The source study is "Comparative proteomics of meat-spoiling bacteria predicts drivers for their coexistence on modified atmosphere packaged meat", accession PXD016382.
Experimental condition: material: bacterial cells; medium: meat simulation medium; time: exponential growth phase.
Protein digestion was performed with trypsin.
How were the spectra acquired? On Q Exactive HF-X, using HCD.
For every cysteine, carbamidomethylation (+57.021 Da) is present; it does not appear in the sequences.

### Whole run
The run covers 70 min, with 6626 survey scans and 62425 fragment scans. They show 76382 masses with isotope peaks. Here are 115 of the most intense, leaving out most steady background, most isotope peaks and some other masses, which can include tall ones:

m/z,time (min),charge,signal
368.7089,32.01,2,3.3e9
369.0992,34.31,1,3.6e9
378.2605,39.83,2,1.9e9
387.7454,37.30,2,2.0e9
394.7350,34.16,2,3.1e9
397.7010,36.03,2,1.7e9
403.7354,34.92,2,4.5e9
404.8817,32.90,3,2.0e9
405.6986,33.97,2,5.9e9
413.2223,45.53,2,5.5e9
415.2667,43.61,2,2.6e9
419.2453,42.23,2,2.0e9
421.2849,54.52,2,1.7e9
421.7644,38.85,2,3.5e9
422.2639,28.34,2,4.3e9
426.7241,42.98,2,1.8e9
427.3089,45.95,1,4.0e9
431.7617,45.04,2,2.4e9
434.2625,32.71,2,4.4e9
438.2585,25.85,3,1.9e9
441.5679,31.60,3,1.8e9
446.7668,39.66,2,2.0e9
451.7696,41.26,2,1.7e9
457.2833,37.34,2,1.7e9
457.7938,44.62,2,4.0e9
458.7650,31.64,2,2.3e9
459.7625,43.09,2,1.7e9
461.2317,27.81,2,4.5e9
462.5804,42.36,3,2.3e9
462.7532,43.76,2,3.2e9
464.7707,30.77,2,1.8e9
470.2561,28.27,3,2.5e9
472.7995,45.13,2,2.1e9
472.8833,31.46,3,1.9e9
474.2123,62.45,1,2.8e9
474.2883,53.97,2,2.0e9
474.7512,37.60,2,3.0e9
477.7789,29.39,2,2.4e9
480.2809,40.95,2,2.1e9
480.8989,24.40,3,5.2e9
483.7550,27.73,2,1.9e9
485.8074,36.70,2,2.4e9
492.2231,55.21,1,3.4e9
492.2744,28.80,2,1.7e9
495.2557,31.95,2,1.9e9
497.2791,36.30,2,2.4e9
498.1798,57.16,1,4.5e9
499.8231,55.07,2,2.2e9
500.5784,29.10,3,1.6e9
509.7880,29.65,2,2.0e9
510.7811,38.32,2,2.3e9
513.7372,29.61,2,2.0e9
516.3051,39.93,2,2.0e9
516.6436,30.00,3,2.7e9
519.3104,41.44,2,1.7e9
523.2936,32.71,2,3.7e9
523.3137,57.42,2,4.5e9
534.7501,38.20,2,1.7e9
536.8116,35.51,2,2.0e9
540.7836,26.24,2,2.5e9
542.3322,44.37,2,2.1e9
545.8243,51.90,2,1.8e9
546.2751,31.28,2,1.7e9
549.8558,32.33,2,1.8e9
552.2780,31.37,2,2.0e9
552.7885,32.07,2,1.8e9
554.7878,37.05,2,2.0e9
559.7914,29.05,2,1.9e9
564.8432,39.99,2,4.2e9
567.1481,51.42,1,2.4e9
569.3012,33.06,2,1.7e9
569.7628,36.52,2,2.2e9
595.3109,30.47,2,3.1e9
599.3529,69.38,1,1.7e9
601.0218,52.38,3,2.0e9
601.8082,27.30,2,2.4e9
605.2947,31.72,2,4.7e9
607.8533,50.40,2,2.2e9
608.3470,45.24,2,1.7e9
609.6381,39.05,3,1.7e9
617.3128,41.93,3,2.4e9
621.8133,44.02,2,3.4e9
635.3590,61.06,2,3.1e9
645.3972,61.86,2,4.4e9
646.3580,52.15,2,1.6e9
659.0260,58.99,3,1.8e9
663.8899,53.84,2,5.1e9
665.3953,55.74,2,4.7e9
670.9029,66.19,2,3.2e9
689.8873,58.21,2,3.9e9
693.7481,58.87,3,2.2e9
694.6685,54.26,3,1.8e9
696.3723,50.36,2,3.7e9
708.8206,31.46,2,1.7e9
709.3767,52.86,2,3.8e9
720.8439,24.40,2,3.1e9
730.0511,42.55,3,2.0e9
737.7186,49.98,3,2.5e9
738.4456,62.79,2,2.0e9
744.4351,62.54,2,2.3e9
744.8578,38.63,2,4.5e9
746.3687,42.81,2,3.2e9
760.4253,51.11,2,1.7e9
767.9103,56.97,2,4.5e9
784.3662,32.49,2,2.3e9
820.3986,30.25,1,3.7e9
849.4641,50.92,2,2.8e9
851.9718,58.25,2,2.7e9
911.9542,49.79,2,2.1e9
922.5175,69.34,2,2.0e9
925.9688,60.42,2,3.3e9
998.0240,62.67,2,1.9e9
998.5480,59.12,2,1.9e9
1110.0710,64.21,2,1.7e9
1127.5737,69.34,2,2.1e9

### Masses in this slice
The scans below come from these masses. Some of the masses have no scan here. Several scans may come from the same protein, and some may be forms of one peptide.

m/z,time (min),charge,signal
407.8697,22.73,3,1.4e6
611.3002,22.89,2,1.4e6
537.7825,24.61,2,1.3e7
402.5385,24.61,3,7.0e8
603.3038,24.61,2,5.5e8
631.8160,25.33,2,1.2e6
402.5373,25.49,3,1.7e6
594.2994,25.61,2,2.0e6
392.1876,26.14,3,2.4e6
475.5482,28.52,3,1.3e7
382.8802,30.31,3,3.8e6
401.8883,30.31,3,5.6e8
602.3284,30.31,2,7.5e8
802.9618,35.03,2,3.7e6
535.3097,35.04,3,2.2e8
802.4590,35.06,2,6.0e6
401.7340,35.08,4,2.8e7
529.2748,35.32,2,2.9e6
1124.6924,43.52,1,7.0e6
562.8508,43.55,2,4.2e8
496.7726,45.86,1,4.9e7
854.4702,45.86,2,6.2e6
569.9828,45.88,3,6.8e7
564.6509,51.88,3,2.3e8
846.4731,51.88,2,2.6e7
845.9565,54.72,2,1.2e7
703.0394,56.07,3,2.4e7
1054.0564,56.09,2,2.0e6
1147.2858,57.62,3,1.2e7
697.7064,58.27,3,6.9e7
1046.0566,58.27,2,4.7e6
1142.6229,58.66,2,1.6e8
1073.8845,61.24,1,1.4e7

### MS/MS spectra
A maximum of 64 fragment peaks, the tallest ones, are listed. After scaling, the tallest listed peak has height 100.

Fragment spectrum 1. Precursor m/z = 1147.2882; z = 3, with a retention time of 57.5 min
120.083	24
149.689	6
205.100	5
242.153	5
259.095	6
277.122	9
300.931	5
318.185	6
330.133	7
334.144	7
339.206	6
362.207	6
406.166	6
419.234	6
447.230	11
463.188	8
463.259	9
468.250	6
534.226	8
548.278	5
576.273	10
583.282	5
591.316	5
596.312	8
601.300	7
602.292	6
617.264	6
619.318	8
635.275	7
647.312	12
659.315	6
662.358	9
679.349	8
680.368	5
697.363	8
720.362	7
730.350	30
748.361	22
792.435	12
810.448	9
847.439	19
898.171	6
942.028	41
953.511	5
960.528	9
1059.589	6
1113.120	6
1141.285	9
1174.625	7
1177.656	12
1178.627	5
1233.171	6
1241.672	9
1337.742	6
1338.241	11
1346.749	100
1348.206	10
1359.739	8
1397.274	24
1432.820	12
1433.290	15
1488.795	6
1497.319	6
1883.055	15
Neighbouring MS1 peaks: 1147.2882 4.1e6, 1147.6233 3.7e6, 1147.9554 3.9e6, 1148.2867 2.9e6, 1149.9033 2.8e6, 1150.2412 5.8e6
Top candidate: LGFEEATPIQEQTIPLALEGKDVIGQAQTGTGK
Estimated probability: 0.99
Competing matches: -
Protein: DEAD-box ATP-dependent RNA helicase CshA (cshA, A0AAW9JPV5)
Labelled peaks:
362.207 → y4
463.259 → y5 +T
591.316 → y6 +Q
662.358 → y7 +A
847.439 → y9 +GQ
960.528 → y10 +I
1059.589 → y11 +V
1174.625 → y12 +D
1359.739 → y14 +GK
680.368 → y14^2+
1488.795 → y15 +E
1883.055 → y19
942.028 → y19^2+
1113.120 → y22^2+ +QTI
1177.656 → y23^2+ +E
1241.672 → y24^2+ +Q
1346.749 → y26^2+ +PI
1397.274 → y27^2+ +T
1497.319 → y29^2+ +EA
318.185 → b3 +LGF
447.230 → b4 +E
576.273 → b5 +E
647.312 → b6 +A
748.361 → b7 +T
792.435 → y16-18^2+
1233.171 → y24-17^2+
1337.742 → y26-18^2+
1338.241 → y26-17^2+
730.350 → b7-18
419.234 → a4
548.278 → a5
619.318 → a6
720.362 → a7
1141.285 → p-18^3+
205.100 → internal GF
242.153 → internal IQ
259.095 → internal EE
277.122 → internal FE
330.133 → internal EEA
334.144 → internal GFE
339.206 → internal PIQ
406.166 → internal FEE
463.188 → internal GFEE
468.250 → internal PIQE
596.312 → internal PIQEQ
697.363 → internal PIQEQT
120.083 → imm(F)

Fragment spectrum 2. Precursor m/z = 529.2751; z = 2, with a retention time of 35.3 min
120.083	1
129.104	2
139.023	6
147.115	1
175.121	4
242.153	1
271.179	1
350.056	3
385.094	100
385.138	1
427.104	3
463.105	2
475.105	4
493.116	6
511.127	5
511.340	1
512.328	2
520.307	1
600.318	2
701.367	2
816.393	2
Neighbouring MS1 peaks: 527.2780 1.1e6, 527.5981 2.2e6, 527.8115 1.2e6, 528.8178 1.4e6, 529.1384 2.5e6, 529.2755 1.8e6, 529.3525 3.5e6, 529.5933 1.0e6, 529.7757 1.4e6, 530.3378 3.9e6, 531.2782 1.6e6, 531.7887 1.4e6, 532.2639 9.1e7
Top candidate: GALDTAGVTD(-h2o)R
Estimated probability: 0.20
Competing matches: GALDTAGVT(-h2o)DR (confidence 0.15)
The doubt is over which residue is modified.
Protein: Small ribosomal subunit protein uS12 (rpsL, A0AAW9K7T0), if the peptide is right
Labelled peaks (top candidate):
175.121 → y1 +R
600.318 → y6
701.367 → y7 +T
816.393 → y8 +D
242.153 → b3 +GAL

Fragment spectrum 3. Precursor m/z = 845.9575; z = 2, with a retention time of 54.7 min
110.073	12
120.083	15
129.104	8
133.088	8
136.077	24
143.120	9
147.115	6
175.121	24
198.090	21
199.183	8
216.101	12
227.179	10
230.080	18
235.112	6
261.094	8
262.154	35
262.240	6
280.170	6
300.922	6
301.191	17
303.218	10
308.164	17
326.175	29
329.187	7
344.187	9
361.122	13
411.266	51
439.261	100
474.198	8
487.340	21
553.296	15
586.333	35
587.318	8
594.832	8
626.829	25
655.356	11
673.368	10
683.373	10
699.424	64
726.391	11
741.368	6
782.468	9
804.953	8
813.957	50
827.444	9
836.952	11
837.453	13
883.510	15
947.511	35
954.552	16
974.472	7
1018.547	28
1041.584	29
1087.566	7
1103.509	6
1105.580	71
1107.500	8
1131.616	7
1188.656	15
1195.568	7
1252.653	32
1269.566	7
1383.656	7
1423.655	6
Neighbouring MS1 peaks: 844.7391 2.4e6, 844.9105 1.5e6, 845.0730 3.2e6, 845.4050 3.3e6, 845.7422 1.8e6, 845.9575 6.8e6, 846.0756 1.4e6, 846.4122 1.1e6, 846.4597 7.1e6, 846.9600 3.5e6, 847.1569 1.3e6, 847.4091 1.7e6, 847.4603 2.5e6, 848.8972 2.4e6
Top candidate: (pyro)-QTLLFSATM(ox)PDAIKR
Estimated probability: 0.99
Competing matches: -
Protein: DEAD-box ATP-dependent RNA helicase CshA (cshA, A0AAW9JPV5)
Labelled peaks:
175.121 → y1 +R
303.218 → y2 +K
487.340 → y4 +AI
699.424 → y6 +PD
947.511 → y8 +TM(ox)
1018.547 → y9 +A
1105.580 → y10 +S
553.296 → y10^2+
1252.653 → y11 +F
626.829 → y11^2+
683.373 → y12^2+ +L
326.175 → b3 +(pyro)-QTL
439.261 → b4 +L
586.333 → b5 +F
673.368 → b6 +S
782.468 → y7-64
883.510 → y8-64
954.552 → y9-64
1041.584 → y10-64
1087.566 → y10-18
1188.656 → y11-64
594.832 → y11-64^2+
308.164 → b3-18
655.356 → b6-18
726.391 → b7-18
827.444 → b8-18
974.472 → b9-18
411.266 → a4
813.957 → p-64^2+
836.952 → p-18^2+
199.183 → internal LL-28
227.179 → internal LL
235.112 → internal FS
120.083 → imm(F)
837.453 → p-18^2+ isotope

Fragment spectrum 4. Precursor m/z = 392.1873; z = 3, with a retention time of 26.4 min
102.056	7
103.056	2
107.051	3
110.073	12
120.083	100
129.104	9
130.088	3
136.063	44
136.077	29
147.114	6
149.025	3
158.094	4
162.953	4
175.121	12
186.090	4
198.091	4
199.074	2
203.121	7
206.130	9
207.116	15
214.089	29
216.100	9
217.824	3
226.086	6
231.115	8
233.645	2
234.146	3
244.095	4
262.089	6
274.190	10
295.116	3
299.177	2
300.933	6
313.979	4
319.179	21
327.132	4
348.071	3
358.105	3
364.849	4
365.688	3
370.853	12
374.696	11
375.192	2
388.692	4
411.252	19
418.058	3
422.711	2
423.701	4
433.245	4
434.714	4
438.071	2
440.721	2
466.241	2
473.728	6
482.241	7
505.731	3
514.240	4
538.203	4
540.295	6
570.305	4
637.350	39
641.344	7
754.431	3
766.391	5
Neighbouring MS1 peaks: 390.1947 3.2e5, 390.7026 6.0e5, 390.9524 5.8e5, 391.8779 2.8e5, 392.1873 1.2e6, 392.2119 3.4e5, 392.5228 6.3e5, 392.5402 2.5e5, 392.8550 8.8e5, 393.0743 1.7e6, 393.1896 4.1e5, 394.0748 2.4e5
Top candidate: FM(ox)NEPEHVR
Estimated probability: 0.99
Competing matches: -
Protein: DEAD-box ATP-dependent RNA helicase CshA (cshA, A0AAW9JPV5)
Labelled peaks:
175.121 → y1 +R
274.190 → y2 +V
411.252 → y3 +H
206.130 → y3^2+
540.295 → y4 +E
637.350 → y5 +P
319.179 → y5^2+
766.391 → y6 +E
440.721 → y7^2+ +N
514.240 → y8^2+ +M(ox)
295.116 → b2 +FM(ox)
538.203 → b4 +NE
158.094 → y1-17
374.696 → y6-18^2+
375.192 → y6-17^2+
482.241 → y8-64^2+
505.731 → y8-17^2+
231.115 → b2-64
370.853 → p-64^3+
216.100 → internal NE-28
226.086 → internal NE-18
244.095 → internal NE
262.089 → internal M(ox)N
102.056 → imm(E)
110.073 → imm(H)
120.083 → imm(F)

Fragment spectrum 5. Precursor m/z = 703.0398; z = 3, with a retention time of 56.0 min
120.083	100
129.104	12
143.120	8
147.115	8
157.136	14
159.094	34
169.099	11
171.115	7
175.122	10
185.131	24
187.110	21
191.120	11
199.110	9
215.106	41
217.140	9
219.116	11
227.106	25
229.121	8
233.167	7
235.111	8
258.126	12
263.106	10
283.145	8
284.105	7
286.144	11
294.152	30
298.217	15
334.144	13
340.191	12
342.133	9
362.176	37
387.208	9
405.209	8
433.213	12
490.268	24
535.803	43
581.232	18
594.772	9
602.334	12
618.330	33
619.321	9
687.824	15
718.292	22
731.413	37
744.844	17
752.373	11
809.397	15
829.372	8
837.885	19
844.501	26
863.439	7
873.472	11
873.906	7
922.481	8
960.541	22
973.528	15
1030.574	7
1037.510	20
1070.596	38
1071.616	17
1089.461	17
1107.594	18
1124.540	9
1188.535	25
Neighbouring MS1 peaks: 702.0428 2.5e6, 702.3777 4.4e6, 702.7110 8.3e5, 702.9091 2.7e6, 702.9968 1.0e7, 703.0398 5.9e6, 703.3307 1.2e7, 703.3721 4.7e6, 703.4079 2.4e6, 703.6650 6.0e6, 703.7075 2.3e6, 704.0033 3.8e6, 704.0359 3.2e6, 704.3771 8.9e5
Top candidate: M(ox)KFSELGLDPELLQSVER
Estimated probability: 0.99
Competing matches: -
Protein: DEAD-box ATP-dependent RNA helicase CshA (cshA, A0AAW9JPV5)
Labelled peaks:
175.122 → y1 +R
490.268 → y4 +SVE
618.330 → y5 +Q
731.413 → y6 +L
844.501 → y7 +L
1070.596 → y9 +PE
535.803 → y9^2+
752.373 → b6
809.397 → b7 +G
922.481 → b8 +L
1037.510 → b9 +D
286.144 → internal GLD
340.191 → internal PEL
342.133 → internal DPE
120.083 → imm(F)
Likely co-fragmented peptide: VDFAWNSVVEEIHGDDM(ox)K [z=3] - y1 147.115, b2 215.106, y2 294.152, b3 362.176, b4 433.213, y5 581.232, y6 718.292, y9 1089.461, y10 1188.535

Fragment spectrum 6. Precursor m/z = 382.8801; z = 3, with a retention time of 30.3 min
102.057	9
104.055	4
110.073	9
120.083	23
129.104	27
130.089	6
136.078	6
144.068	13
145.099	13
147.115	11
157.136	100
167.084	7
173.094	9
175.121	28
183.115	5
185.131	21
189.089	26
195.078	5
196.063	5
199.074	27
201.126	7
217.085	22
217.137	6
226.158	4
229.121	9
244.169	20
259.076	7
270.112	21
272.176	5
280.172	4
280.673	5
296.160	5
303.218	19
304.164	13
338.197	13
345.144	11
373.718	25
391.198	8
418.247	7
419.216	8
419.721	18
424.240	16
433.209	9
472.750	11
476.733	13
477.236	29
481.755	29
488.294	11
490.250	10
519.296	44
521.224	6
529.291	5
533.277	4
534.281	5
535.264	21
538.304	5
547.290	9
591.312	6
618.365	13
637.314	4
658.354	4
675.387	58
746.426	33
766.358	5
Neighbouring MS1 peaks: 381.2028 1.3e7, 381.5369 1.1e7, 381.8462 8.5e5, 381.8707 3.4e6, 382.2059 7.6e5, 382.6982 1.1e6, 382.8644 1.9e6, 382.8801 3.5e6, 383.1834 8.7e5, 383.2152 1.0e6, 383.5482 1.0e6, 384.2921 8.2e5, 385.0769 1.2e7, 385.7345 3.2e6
Top candidate: ALDTAGVTDRK
Estimated probability: 0.99
Competing matches: -
Protein: Small ribosomal subunit protein uS12 (rpsL, A0AAW9K7T0)
Labelled peaks:
147.115 → y1 +K
303.218 → y2 +R
418.247 → y3 +D
519.296 → y4 +T
618.365 → y5 +V
675.387 → y6 +G
338.197 → y6^2+
746.426 → y7 +A
373.718 → y7^2+
424.240 → y8^2+ +T
481.755 → y9^2+ +D
538.304 → y10^2+ +L
185.131 → b2 +AL
129.104 → y1-18
130.089 → y1-17
472.750 → y9-18^2+
529.291 → y10-18^2+
157.136 → a2
145.099 → internal TA-28
173.094 → internal TA
183.115 → internal VT-18
189.089 → internal DT-28
199.074 → internal DT-18
201.126 → internal VT
217.085 → internal DT
229.121 → internal LD
345.144 → internal DTAG

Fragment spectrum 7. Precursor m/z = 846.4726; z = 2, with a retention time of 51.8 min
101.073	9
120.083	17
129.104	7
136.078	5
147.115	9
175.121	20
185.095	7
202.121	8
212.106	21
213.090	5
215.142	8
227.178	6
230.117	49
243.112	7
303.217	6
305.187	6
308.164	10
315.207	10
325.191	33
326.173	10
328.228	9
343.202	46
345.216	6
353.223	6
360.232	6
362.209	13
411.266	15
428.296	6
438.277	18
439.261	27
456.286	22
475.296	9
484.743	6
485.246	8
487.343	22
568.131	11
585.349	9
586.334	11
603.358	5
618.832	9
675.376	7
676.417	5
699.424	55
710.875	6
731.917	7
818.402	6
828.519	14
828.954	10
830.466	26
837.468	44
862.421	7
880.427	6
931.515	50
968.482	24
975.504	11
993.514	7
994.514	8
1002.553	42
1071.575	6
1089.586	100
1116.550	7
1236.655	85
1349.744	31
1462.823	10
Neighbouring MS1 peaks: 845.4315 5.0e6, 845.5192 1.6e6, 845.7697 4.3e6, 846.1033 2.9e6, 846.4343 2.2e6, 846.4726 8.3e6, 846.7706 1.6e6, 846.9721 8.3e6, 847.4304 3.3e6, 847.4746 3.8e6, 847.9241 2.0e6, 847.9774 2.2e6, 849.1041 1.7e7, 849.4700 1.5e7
Relative to scan 3, this peptide measures about 1.03 Da heavier. The peaks in common include scan 3's y1, y2, y4 and y6.
Top candidate: QTLLFSATMPDAIKR
Estimated probability: 0.99
Competing matches: -
Protein: DEAD-box ATP-dependent RNA helicase CshA (cshA, A0AAW9JPV5)
Labelled peaks:
175.121 → y1 +R
303.217 → y2 +K
487.343 → y4 +AI
699.424 → y6 +PD
830.466 → y7 +M
931.515 → y8 +T
1002.553 → y9 +A
1089.586 → y10 +S
1236.655 → y11 +F
618.832 → y11^2+
1349.744 → y12 +L
675.376 → y12^2+
1462.823 → y13 +L
731.917 → y13^2+
230.117 → b2 +QT
343.202 → b3 +L
456.286 → b4 +L
603.358 → b5 +F
993.514 → b9
1071.575 → y10-18
212.106 → b2-18
213.090 → b2-17
325.191 → b3-18
326.173 → b3-17
438.277 → b4-18
439.261 → b4-17
585.349 → b5-18
586.334 → b5-17
975.504 → b9-18
101.073 → a1
202.121 → a2
315.207 → a3
428.296 → a4
837.468 → p-18^2+
215.142 → internal TL
227.178 → internal LL
328.228 → internal TLL
475.296 → internal TLLF
120.083 → imm(F)
994.514 → b9 isotope

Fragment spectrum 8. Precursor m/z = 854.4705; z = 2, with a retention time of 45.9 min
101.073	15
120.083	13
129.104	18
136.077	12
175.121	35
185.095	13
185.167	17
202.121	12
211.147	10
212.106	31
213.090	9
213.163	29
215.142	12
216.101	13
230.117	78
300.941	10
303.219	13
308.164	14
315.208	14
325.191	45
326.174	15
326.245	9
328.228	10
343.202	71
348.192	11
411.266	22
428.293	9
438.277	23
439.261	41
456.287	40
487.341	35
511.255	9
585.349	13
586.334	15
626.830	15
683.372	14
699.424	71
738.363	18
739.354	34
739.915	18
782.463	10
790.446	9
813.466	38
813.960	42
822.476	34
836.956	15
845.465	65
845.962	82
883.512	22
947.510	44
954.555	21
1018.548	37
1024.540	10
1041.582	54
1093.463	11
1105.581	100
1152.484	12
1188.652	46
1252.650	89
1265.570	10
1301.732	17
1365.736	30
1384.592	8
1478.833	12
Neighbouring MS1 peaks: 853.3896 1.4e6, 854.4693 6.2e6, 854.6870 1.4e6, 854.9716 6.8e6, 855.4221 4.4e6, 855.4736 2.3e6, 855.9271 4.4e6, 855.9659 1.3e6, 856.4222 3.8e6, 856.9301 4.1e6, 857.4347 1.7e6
Against scan 7, the neutral mass is about 16.00 Da heavier. The peaks in common include that scan's b2, b3, b4, y1, y2, y4 and y6. Shifted by that mass, divided by the ion's charge: that scan's y8 to 947.510, y9 to 1018.548, y10 to 1105.581, y11 to 1252.650, y11^2+ to 626.830.
Top candidate: QTLLFSATM(ox)PDAIKR
Estimated probability: 0.99
Competing matches: -
Protein: DEAD-box ATP-dependent RNA helicase CshA (cshA, A0AAW9JPV5)
Labelled peaks:
175.121 → y1 +R
303.219 → y2 +K
487.341 → y4 +AI
699.424 → y6 +PD
947.510 → y8 +TM(ox)
1018.548 → y9 +A
1105.581 → y10 +S
1252.650 → y11 +F
626.830 → y11^2+
1365.736 → y12 +L
683.372 → y12^2+
1478.833 → y13 +L
739.915 → y13^2+
790.446 → y14^2+ +T
230.117 → b2 +QT
343.202 → b3 +L
456.287 → b4 +L
782.463 → y7-64
883.512 → y8-64
954.555 → y9-64
1041.582 → y10-64
1188.652 → y11-64
1301.732 → y12-64
212.106 → b2-18
213.090 → b2-17
325.191 → b3-18
326.174 → b3-17
438.277 → b4-18
439.261 → b4-17
585.349 → b5-18
586.334 → b5-17
101.073 → a1
202.121 → a2
315.208 → a3
428.293 → a4
822.476 → p-64^2+
845.465 → p-18^2+
845.962 → p-17^2+
215.142 → internal TL
328.228 → internal TLL
120.083 → imm(F)

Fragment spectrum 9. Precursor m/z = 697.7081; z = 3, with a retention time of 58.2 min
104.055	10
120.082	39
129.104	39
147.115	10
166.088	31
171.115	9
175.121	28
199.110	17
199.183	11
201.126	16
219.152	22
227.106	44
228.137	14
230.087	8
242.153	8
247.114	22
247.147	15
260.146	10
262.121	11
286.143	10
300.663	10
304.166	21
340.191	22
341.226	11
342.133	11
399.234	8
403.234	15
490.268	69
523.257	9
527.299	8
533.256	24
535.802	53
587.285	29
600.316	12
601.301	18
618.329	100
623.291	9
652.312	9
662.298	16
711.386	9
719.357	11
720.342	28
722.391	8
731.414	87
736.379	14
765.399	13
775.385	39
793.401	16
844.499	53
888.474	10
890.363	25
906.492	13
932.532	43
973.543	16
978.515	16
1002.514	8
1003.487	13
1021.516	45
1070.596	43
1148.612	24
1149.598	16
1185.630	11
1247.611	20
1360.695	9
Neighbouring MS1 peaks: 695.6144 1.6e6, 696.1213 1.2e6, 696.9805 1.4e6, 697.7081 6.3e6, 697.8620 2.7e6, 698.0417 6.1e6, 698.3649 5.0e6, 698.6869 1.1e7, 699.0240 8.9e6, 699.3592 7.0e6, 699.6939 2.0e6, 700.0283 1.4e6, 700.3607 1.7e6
Relative to scan 5, the neutral mass is about 16.00 Da lighter. Recurring here: that scan's y1, y4, y5, y6, y7, y9 and y9^2+. Shifted by that mass: that scan's b6 to 736.379, b7 to 793.401, b8 to 906.492, b9 to 1021.516.
Top candidate: MKFSELGLDPELLQSVER
Estimated probability: 0.98
Competing matches: -
Protein: DEAD-box ATP-dependent RNA helicase CshA (cshA, A0AAW9JPV5)
Labelled peaks:
175.121 → y1 +R
304.166 → y2 +E
403.234 → y3 +V
490.268 → y4 +S
618.329 → y5 +Q
731.414 → y6 +L
844.499 → y7 +L
973.543 → y8 +E
1070.596 → y9 +P
535.802 → y9^2+
1185.630 → y10 +D
260.146 → b2 +MK
623.291 → b5 +FSE
736.379 → b6 +L
793.401 → b7 +G
906.492 → b8 +L
1021.516 → b9 +D
1247.611 → b11 +PE
1360.695 → b12 +L
600.316 → y5-18
601.301 → y5-17
300.663 → y5-18^2+
719.357 → b6-17
775.385 → b7-18
888.474 → b8-18
171.115 → internal LG
199.110 → internal PE-28
227.106 → internal PE
242.153 → internal LQ
286.143 → internal GLD
340.191 → internal PEL
342.133 → internal DPE
104.055 → imm(M)
120.082 → imm(F)

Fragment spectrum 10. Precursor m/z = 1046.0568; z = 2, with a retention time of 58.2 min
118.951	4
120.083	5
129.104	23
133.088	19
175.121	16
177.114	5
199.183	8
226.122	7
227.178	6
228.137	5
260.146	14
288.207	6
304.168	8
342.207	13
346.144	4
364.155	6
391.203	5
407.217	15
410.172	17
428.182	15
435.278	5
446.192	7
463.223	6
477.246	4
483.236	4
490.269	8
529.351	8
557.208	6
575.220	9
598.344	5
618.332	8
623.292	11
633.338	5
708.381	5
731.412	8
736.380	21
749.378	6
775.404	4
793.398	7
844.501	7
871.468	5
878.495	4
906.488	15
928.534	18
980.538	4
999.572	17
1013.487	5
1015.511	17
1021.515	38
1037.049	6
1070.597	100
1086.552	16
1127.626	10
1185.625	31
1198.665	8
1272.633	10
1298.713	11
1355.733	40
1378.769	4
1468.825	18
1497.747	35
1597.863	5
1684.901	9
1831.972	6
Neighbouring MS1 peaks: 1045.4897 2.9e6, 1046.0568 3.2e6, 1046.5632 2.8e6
Same neutral mass as scan 9, at another charge and at about the same time. Shared peaks include that scan's y1, y2, y4, y5, y6, y7, y9 and y10.
Top candidate: MKFSELGLDPELLQSVER
Estimated probability: 0.99
Competing matches: -
Protein: DEAD-box ATP-dependent RNA helicase CshA (cshA, A0AAW9JPV5)
Labelled peaks:
175.121 → y1 +R
304.168 → y2 +E
490.269 → y4 +SV
618.332 → y5 +Q
731.412 → y6 +L
844.501 → y7 +L
1070.597 → y9 +PE
1185.625 → y10 +D
1298.713 → y11 +L
1355.733 → y12 +G
1468.825 → y13 +L
1597.863 → y14 +E
1684.901 → y15 +S
1831.972 → y16 +F
980.538 → y17^2+ +K
260.146 → b2 +MK
407.217 → b3 +F
623.292 → b5 +SE
736.380 → b6 +L
793.398 → b7 +G
906.488 → b8 +L
1021.515 → b9 +D
708.381 → a6
878.495 → a8
1037.049 → p-18^2+
199.183 → internal LL-28
227.178 → internal LL
346.144 → internal FSE-18
364.155 → internal FSE
120.083 → imm(F)
Likely co-fragmented peptide: ETNTM(ox)PQWAGSSWYFLR [z=2] - y2 288.207, y3 435.278, b4 446.192, y4 598.344, y8 1015.511, y9 1086.552, y10 1272.633, y12 1497.747

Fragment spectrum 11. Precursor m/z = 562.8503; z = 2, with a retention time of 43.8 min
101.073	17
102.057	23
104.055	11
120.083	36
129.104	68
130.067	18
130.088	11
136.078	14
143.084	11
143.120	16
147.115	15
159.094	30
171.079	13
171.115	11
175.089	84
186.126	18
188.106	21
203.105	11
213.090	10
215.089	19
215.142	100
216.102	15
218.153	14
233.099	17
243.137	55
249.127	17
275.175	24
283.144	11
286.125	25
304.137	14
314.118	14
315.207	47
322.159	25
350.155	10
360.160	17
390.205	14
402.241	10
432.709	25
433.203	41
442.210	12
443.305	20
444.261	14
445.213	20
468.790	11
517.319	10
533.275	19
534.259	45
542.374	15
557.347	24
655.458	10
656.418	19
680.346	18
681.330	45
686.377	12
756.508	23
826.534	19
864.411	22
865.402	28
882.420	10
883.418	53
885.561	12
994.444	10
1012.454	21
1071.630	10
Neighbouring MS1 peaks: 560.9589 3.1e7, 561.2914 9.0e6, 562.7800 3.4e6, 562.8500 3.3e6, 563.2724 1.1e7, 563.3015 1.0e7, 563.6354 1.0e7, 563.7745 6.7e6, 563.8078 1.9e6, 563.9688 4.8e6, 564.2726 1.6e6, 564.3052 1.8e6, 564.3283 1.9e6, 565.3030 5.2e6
Top candidate: AVQGLVIAPTR
Estimated probability: 0.90
Competing matches: -
Protein: DEAD-box ATP-dependent RNA helicase CshA (cshA, A0AAW9JPV5)
Labelled peaks:
444.261 → y4
557.347 → y5 +I
656.418 → y6 +V
171.115 → b2 +AV
468.790 → y9-18^2+
143.120 → a2

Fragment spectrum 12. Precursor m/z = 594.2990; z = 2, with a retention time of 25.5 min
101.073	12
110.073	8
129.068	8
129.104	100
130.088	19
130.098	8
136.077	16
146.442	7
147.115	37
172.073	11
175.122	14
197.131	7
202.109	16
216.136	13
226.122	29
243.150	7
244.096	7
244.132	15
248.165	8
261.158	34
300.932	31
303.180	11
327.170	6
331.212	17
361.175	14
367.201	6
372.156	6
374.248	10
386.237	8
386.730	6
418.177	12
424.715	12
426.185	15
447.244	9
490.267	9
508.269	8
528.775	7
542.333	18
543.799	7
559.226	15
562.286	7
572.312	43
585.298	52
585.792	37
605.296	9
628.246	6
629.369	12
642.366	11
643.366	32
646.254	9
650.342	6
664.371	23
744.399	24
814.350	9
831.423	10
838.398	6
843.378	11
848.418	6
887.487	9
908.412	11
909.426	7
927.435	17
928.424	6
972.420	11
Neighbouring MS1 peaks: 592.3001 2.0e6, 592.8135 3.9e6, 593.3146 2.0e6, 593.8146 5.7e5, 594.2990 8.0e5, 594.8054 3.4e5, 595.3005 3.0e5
Top candidate: MD(-h2o)KSDSPALNK
Estimated probability: 0.85
Competing matches: -
Protein: Small ribosomal subunit protein uS12 (rpsL, A0AAW9K7T0)
Labelled peaks:
147.115 → y1 +K
261.158 → y2 +N
374.248 → y3 +L
542.333 → y5 +PA
629.369 → y6 +S
744.399 → y7 +D
831.423 → y8 +S
528.775 → y10^2+ +D(-h2o)K
559.226 → b5
646.254 → b6 +S
372.156 → b7^2+ +P
814.350 → b8 +A
927.435 → b9 +L
129.104 → y1-18
130.088 → y1-17
243.150 → y2-18
244.132 → y2-17
426.185 → b4-18
628.246 → b6-18
909.426 → b9-18
585.298 → p-18^2+
585.792 → p-17^2+

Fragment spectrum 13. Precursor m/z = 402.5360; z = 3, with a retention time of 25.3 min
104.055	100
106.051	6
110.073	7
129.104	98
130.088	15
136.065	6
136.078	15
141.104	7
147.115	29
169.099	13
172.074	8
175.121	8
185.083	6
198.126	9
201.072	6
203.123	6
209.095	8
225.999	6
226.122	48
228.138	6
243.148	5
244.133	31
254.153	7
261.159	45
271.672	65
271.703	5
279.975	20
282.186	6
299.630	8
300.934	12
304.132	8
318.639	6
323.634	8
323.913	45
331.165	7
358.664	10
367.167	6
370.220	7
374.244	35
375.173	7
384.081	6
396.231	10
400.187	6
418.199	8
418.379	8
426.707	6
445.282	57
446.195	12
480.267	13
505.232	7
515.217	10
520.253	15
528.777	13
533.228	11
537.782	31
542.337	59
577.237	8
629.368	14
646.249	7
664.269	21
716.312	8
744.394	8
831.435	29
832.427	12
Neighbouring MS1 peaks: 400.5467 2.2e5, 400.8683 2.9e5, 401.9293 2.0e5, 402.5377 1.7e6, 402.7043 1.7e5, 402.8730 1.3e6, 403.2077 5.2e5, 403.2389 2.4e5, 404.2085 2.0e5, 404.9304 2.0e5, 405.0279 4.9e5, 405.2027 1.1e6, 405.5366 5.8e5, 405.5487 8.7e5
Relative to scan 12, this peptide measures about 18.00 Da heavier. Shared peaks include that scan's y1, y2, y3, y5, y6, y7 and y8. Shifted by that mass, divided by the ion's charge: scan 12's b5 to 577.237, b6 to 664.269, y10^2+ to 537.782.
Top candidate: MDKSDSPALNK
Estimated probability: 0.90
Competing matches: -
Protein: Small ribosomal subunit protein uS12 (rpsL, A0AAW9K7T0)
Labelled peaks:
147.115 → y1 +K
261.159 → y2 +N
374.244 → y3 +L
445.282 → y4 +A
542.337 → y5 +P
271.672 → y5^2+
629.368 → y6 +S
744.394 → y7 +D
831.435 → y8 +S
480.267 → y9^2+ +K
537.782 → y10^2+ +D
375.173 → b3 +MDK
577.237 → b5 +SD
664.269 → b6 +S
129.104 → y1-18
130.088 → y1-17
243.148 → y2-18
244.133 → y2-17
528.777 → y10-18^2+
323.634 → b6-18^2+
141.104 → internal PA-28
169.099 → internal PA
228.138 → internal LN
282.186 → internal PAL
331.165 → internal DKS
396.231 → internal PALN
418.199 → internal KSDS
446.195 → internal DKSD
104.055 → imm(M)

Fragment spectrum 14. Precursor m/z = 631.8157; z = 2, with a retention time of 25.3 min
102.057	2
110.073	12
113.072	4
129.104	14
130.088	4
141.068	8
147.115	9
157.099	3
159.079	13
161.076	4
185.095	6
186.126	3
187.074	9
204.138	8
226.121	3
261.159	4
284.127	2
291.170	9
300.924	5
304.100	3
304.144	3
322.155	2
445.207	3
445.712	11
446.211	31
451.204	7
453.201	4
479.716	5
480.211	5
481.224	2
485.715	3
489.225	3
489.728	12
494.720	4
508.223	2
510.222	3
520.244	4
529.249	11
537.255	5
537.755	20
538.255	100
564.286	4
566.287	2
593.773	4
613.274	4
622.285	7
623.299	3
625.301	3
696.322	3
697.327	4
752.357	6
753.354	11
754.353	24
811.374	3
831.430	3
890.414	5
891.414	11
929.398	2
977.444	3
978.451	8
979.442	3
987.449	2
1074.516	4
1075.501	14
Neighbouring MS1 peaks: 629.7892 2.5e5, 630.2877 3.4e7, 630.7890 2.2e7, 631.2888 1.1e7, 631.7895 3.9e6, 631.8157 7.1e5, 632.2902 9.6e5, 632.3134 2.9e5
Top candidate: (carb)-MEKSDSPALNK
Estimated probability: 0.25
Competing matches: -
Protein: a variant or close relative of Small ribosomal subunit protein uS12 (rpsL, A0AAW9K7T0), if the peptide is right
Labelled peaks:
147.115 → y1 +K
261.159 → y2 +N
831.430 → y8
304.100 → b2 +(carb)-ME
130.088 → y1-17
623.299 → p-17^2+

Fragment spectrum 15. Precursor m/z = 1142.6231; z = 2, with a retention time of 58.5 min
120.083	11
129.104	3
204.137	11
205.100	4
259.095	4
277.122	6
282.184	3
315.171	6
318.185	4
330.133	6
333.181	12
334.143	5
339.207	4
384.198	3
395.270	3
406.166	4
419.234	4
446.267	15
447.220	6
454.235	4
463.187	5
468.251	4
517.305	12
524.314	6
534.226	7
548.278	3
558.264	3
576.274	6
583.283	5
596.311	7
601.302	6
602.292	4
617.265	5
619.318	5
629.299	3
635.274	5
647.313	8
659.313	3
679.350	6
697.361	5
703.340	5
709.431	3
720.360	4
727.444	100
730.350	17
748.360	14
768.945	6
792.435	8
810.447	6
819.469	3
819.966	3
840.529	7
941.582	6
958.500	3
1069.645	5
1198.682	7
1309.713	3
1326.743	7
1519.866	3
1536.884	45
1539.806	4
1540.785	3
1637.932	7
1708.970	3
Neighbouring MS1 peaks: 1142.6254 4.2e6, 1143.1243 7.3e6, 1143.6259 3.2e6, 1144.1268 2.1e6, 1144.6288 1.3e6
Relative to scan 1, this peptide measures about 1155.61 Da lighter. The peaks in common include scan 1's b3, b5, b6 and b7. Shifted by that mass, divided by the ion's charge: scan 1's y15 to 333.181 (y3 here), y19 to 727.444 (y7 here), y26^2+ to 768.945 (y14^2+ here), y27^2+ to 819.469 (y15^2+ here).
Top candidate: LGFEEATPIQEQTIPLALEGK
Estimated probability: 0.99
Competing matches: -
Protein: DEAD-box ATP-dependent RNA helicase CshA (cshA, A0AAW9JPV5)
Labelled peaks:
204.137 → y2 +GK
333.181 → y3 +E
446.267 → y4 +L
517.305 → y5 +A
727.444 → y7 +PL
840.529 → y8 +I
941.582 → y9 +T
1069.645 → y10 +Q
1198.682 → y11 +E
1326.743 → y12 +Q
1536.884 → y14 +PI
768.945 → y14^2+
1637.932 → y15 +T
819.469 → y15^2+
1708.970 → y16 +A
318.185 → b3 +LGF
576.274 → b5 +EE
647.313 → b6 +A
748.360 → b7 +T
958.500 → b9 +PI
129.104 → y1-18
315.171 → y3-18
709.431 → y7-18
1309.713 → y12-17
1519.866 → y14-17
558.264 → b5-18
629.299 → b6-18
730.350 → b7-18
1540.785 → b14-17
548.278 → a5
619.318 → a6
205.100 → internal GF
259.095 → internal EE
277.122 → internal FE
282.184 → internal PLA
330.133 → internal EEA
334.143 → internal GFE
339.207 → internal PIQ
395.270 → internal IPLA
406.166 → internal FEE
463.187 → internal GFEE
468.251 → internal PIQE
524.314 → internal PLALE
596.311 → internal PIQEQ
697.361 → internal PIQEQT
120.083 → imm(F)
819.966 → y15^2+ isotope

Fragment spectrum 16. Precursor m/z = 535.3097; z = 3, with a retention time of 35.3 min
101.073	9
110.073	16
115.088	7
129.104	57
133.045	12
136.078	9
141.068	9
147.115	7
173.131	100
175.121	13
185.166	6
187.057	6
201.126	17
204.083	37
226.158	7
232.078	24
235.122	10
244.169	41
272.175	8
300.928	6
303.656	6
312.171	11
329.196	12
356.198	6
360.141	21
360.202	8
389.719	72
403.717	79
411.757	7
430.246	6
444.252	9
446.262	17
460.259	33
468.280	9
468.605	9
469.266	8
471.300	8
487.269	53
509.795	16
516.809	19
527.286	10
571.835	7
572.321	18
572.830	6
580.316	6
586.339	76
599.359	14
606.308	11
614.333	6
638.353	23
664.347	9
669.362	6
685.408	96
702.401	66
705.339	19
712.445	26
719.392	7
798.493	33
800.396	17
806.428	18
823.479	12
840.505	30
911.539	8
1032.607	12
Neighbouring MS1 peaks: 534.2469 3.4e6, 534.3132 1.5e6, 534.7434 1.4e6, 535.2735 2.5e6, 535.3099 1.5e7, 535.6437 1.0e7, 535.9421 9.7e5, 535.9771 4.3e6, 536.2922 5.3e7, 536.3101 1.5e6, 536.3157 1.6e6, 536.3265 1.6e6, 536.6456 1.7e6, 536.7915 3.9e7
Top candidate: SLKDQPHIVVGTPGR
Estimated probability: 0.99
Competing matches: -
Protein: DEAD-box ATP-dependent RNA helicase CshA (cshA, A0AAW9JPV5)
Labelled peaks:
175.121 → y1 +R
329.196 → y3 +PG
430.246 → y4 +T
487.269 → y5 +G
586.339 → y6 +V
685.408 → y7 +V
798.493 → y8 +I
468.280 → y9^2+ +H
1032.607 → y10 +P
516.809 → y10^2+
702.401 → y13^2+ +KDQ
468.605 → y13^3+
201.126 → b2 +SL
444.252 → b4 +KD
669.362 → b6 +QP
806.428 → b7 +H
403.717 → b7^2+
460.259 → b8^2+ +I
509.795 → b9^2+ +V
312.171 → y3-17
571.835 → y11-18^2+
572.321 → y11-17^2+
173.131 → a2
235.122 → internal PH
101.073 → imm(Q)
110.073 → imm(H)

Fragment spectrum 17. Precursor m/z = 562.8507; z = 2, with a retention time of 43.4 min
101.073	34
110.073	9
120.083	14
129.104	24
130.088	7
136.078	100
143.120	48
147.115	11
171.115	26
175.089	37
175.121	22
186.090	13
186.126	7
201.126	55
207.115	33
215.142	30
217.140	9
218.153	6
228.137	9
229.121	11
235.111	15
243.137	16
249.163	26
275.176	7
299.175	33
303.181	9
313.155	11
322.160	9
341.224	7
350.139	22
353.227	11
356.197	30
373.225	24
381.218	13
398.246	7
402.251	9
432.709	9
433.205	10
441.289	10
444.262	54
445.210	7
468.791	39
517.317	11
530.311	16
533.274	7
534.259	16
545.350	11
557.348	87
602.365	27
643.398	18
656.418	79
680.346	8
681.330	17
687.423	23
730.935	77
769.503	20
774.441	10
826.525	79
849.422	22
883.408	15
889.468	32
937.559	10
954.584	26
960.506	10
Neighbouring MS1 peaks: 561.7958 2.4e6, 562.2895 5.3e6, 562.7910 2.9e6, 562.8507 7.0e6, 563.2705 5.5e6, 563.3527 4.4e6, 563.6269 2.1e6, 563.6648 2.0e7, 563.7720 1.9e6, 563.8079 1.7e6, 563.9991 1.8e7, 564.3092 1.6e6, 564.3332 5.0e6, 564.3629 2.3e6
The same precursor as scan 11 and at about the same time. The peaks in common include that scan's b2, y4, y5 and y6.
Top candidate: AVQGLVIAPTR
Estimated probability: 0.99
Competing matches: -
Protein: DEAD-box ATP-dependent RNA helicase CshA (cshA, A0AAW9JPV5)
Labelled peaks:
175.121 → y1 +R
373.225 → y3 +PT
444.262 → y4 +A
557.348 → y5 +I
656.418 → y6 +V
769.503 → y7 +L
826.525 → y8 +G
954.584 → y9 +Q
171.115 → b2 +AV
299.175 → b3 +Q
356.197 → b4 +G
937.559 → y9-17
468.791 → y9-18^2+
143.120 → a2
398.246 → internal VQGL
101.073 → imm(Q)
Likely co-fragmented peptide: YADMLQVGAR [z=2] - b2 235.111, y3 303.181, b3 350.139, y4 402.251, y5 530.311, y6 643.398, y7 774.441, y8 889.468, y9 960.506

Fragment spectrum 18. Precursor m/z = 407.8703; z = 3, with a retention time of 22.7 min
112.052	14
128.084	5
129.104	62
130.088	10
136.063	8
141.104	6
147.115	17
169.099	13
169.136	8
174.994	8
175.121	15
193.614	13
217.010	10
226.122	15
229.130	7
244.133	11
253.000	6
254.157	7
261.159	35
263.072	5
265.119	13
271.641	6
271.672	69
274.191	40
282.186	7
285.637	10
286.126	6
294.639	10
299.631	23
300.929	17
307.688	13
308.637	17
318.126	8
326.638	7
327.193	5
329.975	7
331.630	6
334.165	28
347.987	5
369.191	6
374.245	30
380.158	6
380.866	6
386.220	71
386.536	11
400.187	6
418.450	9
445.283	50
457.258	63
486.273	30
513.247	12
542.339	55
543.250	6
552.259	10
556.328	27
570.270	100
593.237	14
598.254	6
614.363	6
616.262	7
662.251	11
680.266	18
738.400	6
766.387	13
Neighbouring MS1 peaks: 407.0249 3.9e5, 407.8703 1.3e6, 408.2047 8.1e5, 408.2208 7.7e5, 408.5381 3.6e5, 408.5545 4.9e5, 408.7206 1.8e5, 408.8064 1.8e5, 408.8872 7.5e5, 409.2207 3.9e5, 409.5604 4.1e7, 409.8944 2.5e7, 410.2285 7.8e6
Compared with scan 13, the neutral mass is about 16.00 Da heavier. The peaks in common include scan 13's y1, y2, y3, y4, y5 and y5^2+. Moved by the same mass: scan 13's b5 to 593.237, b6 to 680.266.
Top candidate: M(ox)DKSDSPALNK
Estimated probability: 0.99
Competing matches: -
Protein: Small ribosomal subunit protein uS12 (rpsL, A0AAW9K7T0)
Labelled peaks:
147.115 → y1 +K
261.159 → y2 +N
374.245 → y3 +L
445.283 → y4 +A
542.339 → y5 +P
271.672 → y5^2+
263.072 → b2 +M(ox)D
593.237 → b5 +KSD
680.266 → b6 +S
129.104 → y1-18
130.088 → y1-17
244.133 → y2-17
616.262 → b6-64
662.251 → b6-18
331.630 → b6-18^2+
380.158 → b7-18^2+
386.536 → p-64^3+
282.186 → internal PAL

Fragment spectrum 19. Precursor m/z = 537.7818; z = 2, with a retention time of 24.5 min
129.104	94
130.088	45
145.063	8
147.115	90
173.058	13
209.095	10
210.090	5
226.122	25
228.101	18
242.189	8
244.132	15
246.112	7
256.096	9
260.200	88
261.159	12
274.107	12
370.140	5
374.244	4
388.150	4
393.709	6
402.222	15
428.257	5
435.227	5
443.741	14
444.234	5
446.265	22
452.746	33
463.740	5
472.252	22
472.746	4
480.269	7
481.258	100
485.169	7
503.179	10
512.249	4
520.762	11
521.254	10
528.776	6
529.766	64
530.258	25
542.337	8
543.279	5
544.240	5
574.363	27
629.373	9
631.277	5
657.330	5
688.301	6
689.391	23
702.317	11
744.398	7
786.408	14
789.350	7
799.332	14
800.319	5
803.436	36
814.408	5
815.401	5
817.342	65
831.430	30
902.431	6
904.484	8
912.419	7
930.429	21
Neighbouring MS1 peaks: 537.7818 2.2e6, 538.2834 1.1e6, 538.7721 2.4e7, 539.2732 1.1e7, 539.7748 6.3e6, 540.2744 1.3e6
Relative to scan 13, this peptide measures about 131.04 Da lighter. Recurring here: that scan's y1, y2, y3, y5, y6, y7, y8 and y9^2+. Moved by the same mass: that scan's b3 to 244.132 (b2 here).
Top candidate: DKSDSPALNK
Estimated probability: 0.99
Competing matches: -
Protein: Small ribosomal subunit protein uS12 (rpsL, A0AAW9K7T0)
Labelled peaks:
147.115 → y1 +K
261.159 → y2 +N
374.244 → y3 +L
542.337 → y5 +PA
629.373 → y6 +S
744.398 → y7 +D
831.430 → y8 +S
480.269 → y9^2+ +K
244.132 → b2 +DK
814.408 → b8
129.104 → y1-18
130.088 → y1-17
428.257 → y4-17
226.122 → b2-18
786.408 → a8
528.776 → p-18^2+

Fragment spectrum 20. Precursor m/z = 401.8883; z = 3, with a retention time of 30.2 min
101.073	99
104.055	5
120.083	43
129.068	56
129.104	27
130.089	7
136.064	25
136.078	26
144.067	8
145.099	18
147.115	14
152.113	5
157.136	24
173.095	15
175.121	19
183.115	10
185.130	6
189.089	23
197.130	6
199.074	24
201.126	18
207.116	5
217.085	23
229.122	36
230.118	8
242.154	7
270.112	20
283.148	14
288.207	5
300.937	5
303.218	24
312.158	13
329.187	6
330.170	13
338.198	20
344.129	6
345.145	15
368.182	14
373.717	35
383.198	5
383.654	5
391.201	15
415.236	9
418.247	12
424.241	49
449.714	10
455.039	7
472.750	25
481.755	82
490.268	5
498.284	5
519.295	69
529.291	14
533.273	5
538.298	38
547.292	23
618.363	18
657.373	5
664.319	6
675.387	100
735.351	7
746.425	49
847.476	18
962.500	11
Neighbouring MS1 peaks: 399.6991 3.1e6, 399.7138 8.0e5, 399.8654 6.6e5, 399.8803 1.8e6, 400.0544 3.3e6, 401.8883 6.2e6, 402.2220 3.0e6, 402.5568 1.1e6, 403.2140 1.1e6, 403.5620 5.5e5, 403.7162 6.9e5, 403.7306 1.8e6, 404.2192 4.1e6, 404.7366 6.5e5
Against scan 6, the neutral mass is about 57.02 Da heavier. Shared peaks include scan 6's y5, y6, y6^2+, y7, y7^2+, y8^2+, y9^2+ and y10^2+. Moved by the same mass: that scan's b2 to 242.154 (b3 here).
Top candidate: GALDTAGVTDRK
Estimated probability: 0.99
Competing matches: -
Protein: Small ribosomal subunit protein uS12 (rpsL, A0AAW9K7T0)
Labelled peaks:
147.115 → y1 +K
303.218 → y2 +R
152.113 → y2^2+
418.247 → y3 +D
519.295 → y4 +T
618.363 → y5 +V
675.387 → y6 +G
338.198 → y6^2+
746.425 → y7 +A
373.717 → y7^2+
847.476 → y8 +T
424.241 → y8^2+
962.500 → y9 +D
481.755 → y9^2+
538.298 → y10^2+ +L
129.068 → b2 +GA
242.154 → b3 +L
129.104 → y1-18
130.089 → y1-17
657.373 → y6-18
415.236 → y8-18^2+
472.750 → y9-18^2+
529.291 → y10-18^2+
101.073 → a2
145.099 → internal TA-28
157.136 → internal AL-28
173.095 → internal TA
183.115 → internal VT-18
185.130 → internal AL
189.089 → internal DT-28
199.074 → internal DT-18
201.126 → internal VT
217.085 → internal DT
229.122 → internal LD
230.118 → internal TAG
312.158 → internal LDT-18
329.187 → internal TAGV
330.170 → internal LDT
345.145 → internal DTAG

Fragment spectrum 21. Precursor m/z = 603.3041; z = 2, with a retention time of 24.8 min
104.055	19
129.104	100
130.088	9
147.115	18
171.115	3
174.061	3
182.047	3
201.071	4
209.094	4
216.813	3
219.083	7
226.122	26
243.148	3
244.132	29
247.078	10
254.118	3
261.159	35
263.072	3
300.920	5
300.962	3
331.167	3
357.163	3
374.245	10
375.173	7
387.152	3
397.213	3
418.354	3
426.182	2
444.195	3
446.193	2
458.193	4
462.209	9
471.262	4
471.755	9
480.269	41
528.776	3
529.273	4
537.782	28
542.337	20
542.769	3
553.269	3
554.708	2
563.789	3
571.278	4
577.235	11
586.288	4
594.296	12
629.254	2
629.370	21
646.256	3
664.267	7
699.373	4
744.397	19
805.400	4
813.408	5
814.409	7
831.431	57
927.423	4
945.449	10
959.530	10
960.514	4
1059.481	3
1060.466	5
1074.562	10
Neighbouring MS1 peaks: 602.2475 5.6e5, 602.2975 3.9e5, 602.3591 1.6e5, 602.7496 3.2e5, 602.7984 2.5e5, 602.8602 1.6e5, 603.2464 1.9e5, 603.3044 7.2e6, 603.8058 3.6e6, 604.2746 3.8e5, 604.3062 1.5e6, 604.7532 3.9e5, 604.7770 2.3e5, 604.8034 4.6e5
The same neutral mass as scan 13, at another charge and at about the same time. The peaks in common include that scan's y2, y3, y5, y6, y7, y8, y9^2+ and y10^2+.
Top candidate: MDKSDSPALNK
Estimated probability: 0.99
Competing matches: -
Protein: Small ribosomal subunit protein uS12 (rpsL, A0AAW9K7T0)
Labelled peaks:
147.115 → y1 +K
261.159 → y2 +N
374.245 → y3 +L
542.337 → y5 +PA
629.370 → y6 +S
744.397 → y7 +D
831.431 → y8 +S
959.530 → y9 +K
480.269 → y9^2+
1074.562 → y10 +D
537.782 → y10^2+
247.078 → b2 +MD
375.173 → b3 +K
462.209 → b4 +S
577.235 → b5 +D
664.267 → b6 +S
945.449 → b9 +PAL
1059.481 → b10 +N
129.104 → y1-18
130.088 → y1-17
243.148 → y2-18
244.132 → y2-17
814.409 → y8-17
471.262 → y9-18^2+
471.755 → y9-17^2+
528.776 → y10-18^2+
529.273 → y10-17^2+
357.163 → b3-18
444.195 → b4-18
646.256 → b6-18
219.083 → a2
594.296 → p-18^2+
331.167 → internal DKS
446.193 → internal DKSD
104.055 → imm(M)

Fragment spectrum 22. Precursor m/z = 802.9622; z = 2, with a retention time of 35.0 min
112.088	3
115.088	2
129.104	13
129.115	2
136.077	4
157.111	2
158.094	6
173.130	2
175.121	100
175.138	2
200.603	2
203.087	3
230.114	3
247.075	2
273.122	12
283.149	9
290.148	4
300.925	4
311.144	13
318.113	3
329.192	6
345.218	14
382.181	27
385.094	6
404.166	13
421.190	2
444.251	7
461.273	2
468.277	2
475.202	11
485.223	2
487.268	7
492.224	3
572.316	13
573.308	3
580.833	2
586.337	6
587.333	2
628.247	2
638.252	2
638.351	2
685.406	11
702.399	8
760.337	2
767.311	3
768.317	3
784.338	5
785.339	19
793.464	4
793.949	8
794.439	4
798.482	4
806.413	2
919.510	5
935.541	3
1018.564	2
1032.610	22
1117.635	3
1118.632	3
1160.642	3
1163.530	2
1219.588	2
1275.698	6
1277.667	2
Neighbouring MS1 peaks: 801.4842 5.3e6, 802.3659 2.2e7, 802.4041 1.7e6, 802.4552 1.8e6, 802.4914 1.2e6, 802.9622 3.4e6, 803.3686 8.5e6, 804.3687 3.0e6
Top candidate: SLKDQPHIVVGTPGR selected as M+1
Estimated probability: 0.99
Competing matches: -
Protein: DEAD-box ATP-dependent RNA helicase CshA (cshA, A0AAW9JPV5)
Labelled peaks:
175.121 → y1 +R
329.192 → y3 +PG
487.268 → y5 +GT
586.337 → y6 +V
685.406 → y7 +V
798.482 → y8 +I
935.541 → y9 +H
468.277 → y9^2+
1032.610 → y10 +P
1160.642 → y11 +Q
580.833 → y11^2+
702.399 → y13^2+ +KD
444.251 → b4
806.413 → b7 +QPH
919.510 → b8 +I
1018.564 → b9 +V
1117.635 → b10 +V
1275.698 → b12 +GT
638.351 → b12^2+
157.111 → y1-18
158.094 → y1-17
572.316 → y11-17^2+
173.130 → a2
793.949 → p-17^2+
112.088 → imm(R-17)
129.115 → imm(R)
1118.632 → b10 isotope

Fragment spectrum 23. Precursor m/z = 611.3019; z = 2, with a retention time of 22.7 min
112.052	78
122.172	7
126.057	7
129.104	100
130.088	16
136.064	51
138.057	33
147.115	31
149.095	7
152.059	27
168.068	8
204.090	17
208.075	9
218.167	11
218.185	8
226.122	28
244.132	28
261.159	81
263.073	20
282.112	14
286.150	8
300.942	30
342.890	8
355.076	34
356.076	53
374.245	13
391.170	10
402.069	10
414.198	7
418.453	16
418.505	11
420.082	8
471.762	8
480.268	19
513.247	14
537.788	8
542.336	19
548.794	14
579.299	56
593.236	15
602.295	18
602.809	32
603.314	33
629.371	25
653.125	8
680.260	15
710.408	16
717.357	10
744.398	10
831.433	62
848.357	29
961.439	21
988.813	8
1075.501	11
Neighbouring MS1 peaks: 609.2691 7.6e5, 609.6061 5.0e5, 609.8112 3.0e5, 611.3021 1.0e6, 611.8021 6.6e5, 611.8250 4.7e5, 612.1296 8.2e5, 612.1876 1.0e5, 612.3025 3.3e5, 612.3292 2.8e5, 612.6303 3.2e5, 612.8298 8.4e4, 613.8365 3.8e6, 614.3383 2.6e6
Same neutral mass as scan 18, in a different charge state and at about the same time. Shared peaks include that scan's b2, b5, b6, y1, y2, y3 and y5.
Top candidate: M(ox)DKSDSPALNK
Estimated probability: 0.99
Competing matches: -
Protein: Small ribosomal subunit protein uS12 (rpsL, A0AAW9K7T0)
Labelled peaks:
147.115 → y1 +K
261.159 → y2 +N
374.245 → y3 +L
542.336 → y5 +PA
629.371 → y6 +S
744.398 → y7 +D
831.433 → y8 +S
480.268 → y9^2+ +K
537.788 → y10^2+ +D
263.073 → b2 +M(ox)D
391.170 → b3 +K
593.236 → b5 +SD
680.260 → b6 +S
848.357 → b8 +PA
961.439 → b9 +L
129.104 → y1-18
130.088 → y1-17
244.132 → y2-17
579.299 → p-64^2+
602.295 → p-18^2+

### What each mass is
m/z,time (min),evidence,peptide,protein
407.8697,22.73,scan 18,M(ox)DKSDSPALNK,rpsL
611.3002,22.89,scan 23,M(ox)DKSDSPALNK,rpsL
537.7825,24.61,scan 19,DKSDSPALNK,rpsL
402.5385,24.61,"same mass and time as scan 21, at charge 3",MDKSDSPALNK,rpsL
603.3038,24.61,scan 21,MDKSDSPALNK,rpsL
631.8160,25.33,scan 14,(carb)-MEKSDSPALNK (only a guess),"a variant or close relative of rpsL, if the peptide is right"
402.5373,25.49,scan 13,MDKSDSPALNK,rpsL
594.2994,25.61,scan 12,MD(-h2o)KSDSPALNK,rpsL
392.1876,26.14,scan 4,FM(ox)NEPEHVR,cshA
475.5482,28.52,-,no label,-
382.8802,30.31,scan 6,ALDTAGVTDRK,rpsL
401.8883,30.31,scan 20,GALDTAGVTDRK,rpsL
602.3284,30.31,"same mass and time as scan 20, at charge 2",GALDTAGVTDRK,rpsL
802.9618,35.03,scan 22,SLKDQPHIVVGTPGR selected as M+1,cshA
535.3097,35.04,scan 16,SLKDQPHIVVGTPGR,cshA
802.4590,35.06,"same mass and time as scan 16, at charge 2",SLKDQPHIVVGTPGR,cshA
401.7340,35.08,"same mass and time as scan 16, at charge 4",SLKDQPHIVVGTPGR,cshA
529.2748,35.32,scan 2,GALDTAGVTD(-h2o)R (only a guess),"rpsL, if the peptide is right"
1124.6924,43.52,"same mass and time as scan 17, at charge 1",AVQGLVIAPTR,cshA
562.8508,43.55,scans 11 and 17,AVQGLVIAPTR,cshA
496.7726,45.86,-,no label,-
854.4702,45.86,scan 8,QTLLFSATM(ox)PDAIKR,cshA
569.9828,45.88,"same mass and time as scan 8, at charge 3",QTLLFSATM(ox)PDAIKR,cshA
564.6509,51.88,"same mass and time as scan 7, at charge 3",QTLLFSATMPDAIKR,cshA
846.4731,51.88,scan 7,QTLLFSATMPDAIKR,cshA
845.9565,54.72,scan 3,(pyro)-QTLLFSATM(ox)PDAIKR,cshA
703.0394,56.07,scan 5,M(ox)KFSELGLDPELLQSVER,cshA
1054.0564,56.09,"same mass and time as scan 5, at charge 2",M(ox)KFSELGLDPELLQSVER,cshA
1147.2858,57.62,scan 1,LGFEEATPIQEQTIPLALEGKDVIGQAQTGTGK,cshA
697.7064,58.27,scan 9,MKFSELGLDPELLQSVER,cshA
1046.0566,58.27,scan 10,MKFSELGLDPELLQSVER,cshA
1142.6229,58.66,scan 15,LGFEEATPIQEQTIPLALEGK,cshA
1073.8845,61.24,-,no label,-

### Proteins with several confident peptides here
- Scans 1, 3, 4, 5, 7, 8, 9, 10, 11, 15, 16, 17 and 22: 7 peptides of DEAD-box ATP-dependent RNA helicase CshA (cshA, A0AAW9JPV5). These scans cover residues 1-51, 69-79, 115-129, 176-190 and 195-203 of its 541 residues.
- Scans 6, 12, 13, 18, 19, 20, 21 and 23: 4 peptides of Small ribosomal subunit protein uS12 (rpsL, A0AAW9K7T0). These scans cover residues 16-26 and 113-124 of its 137 residues. Scans 2 and 14 may belong here too.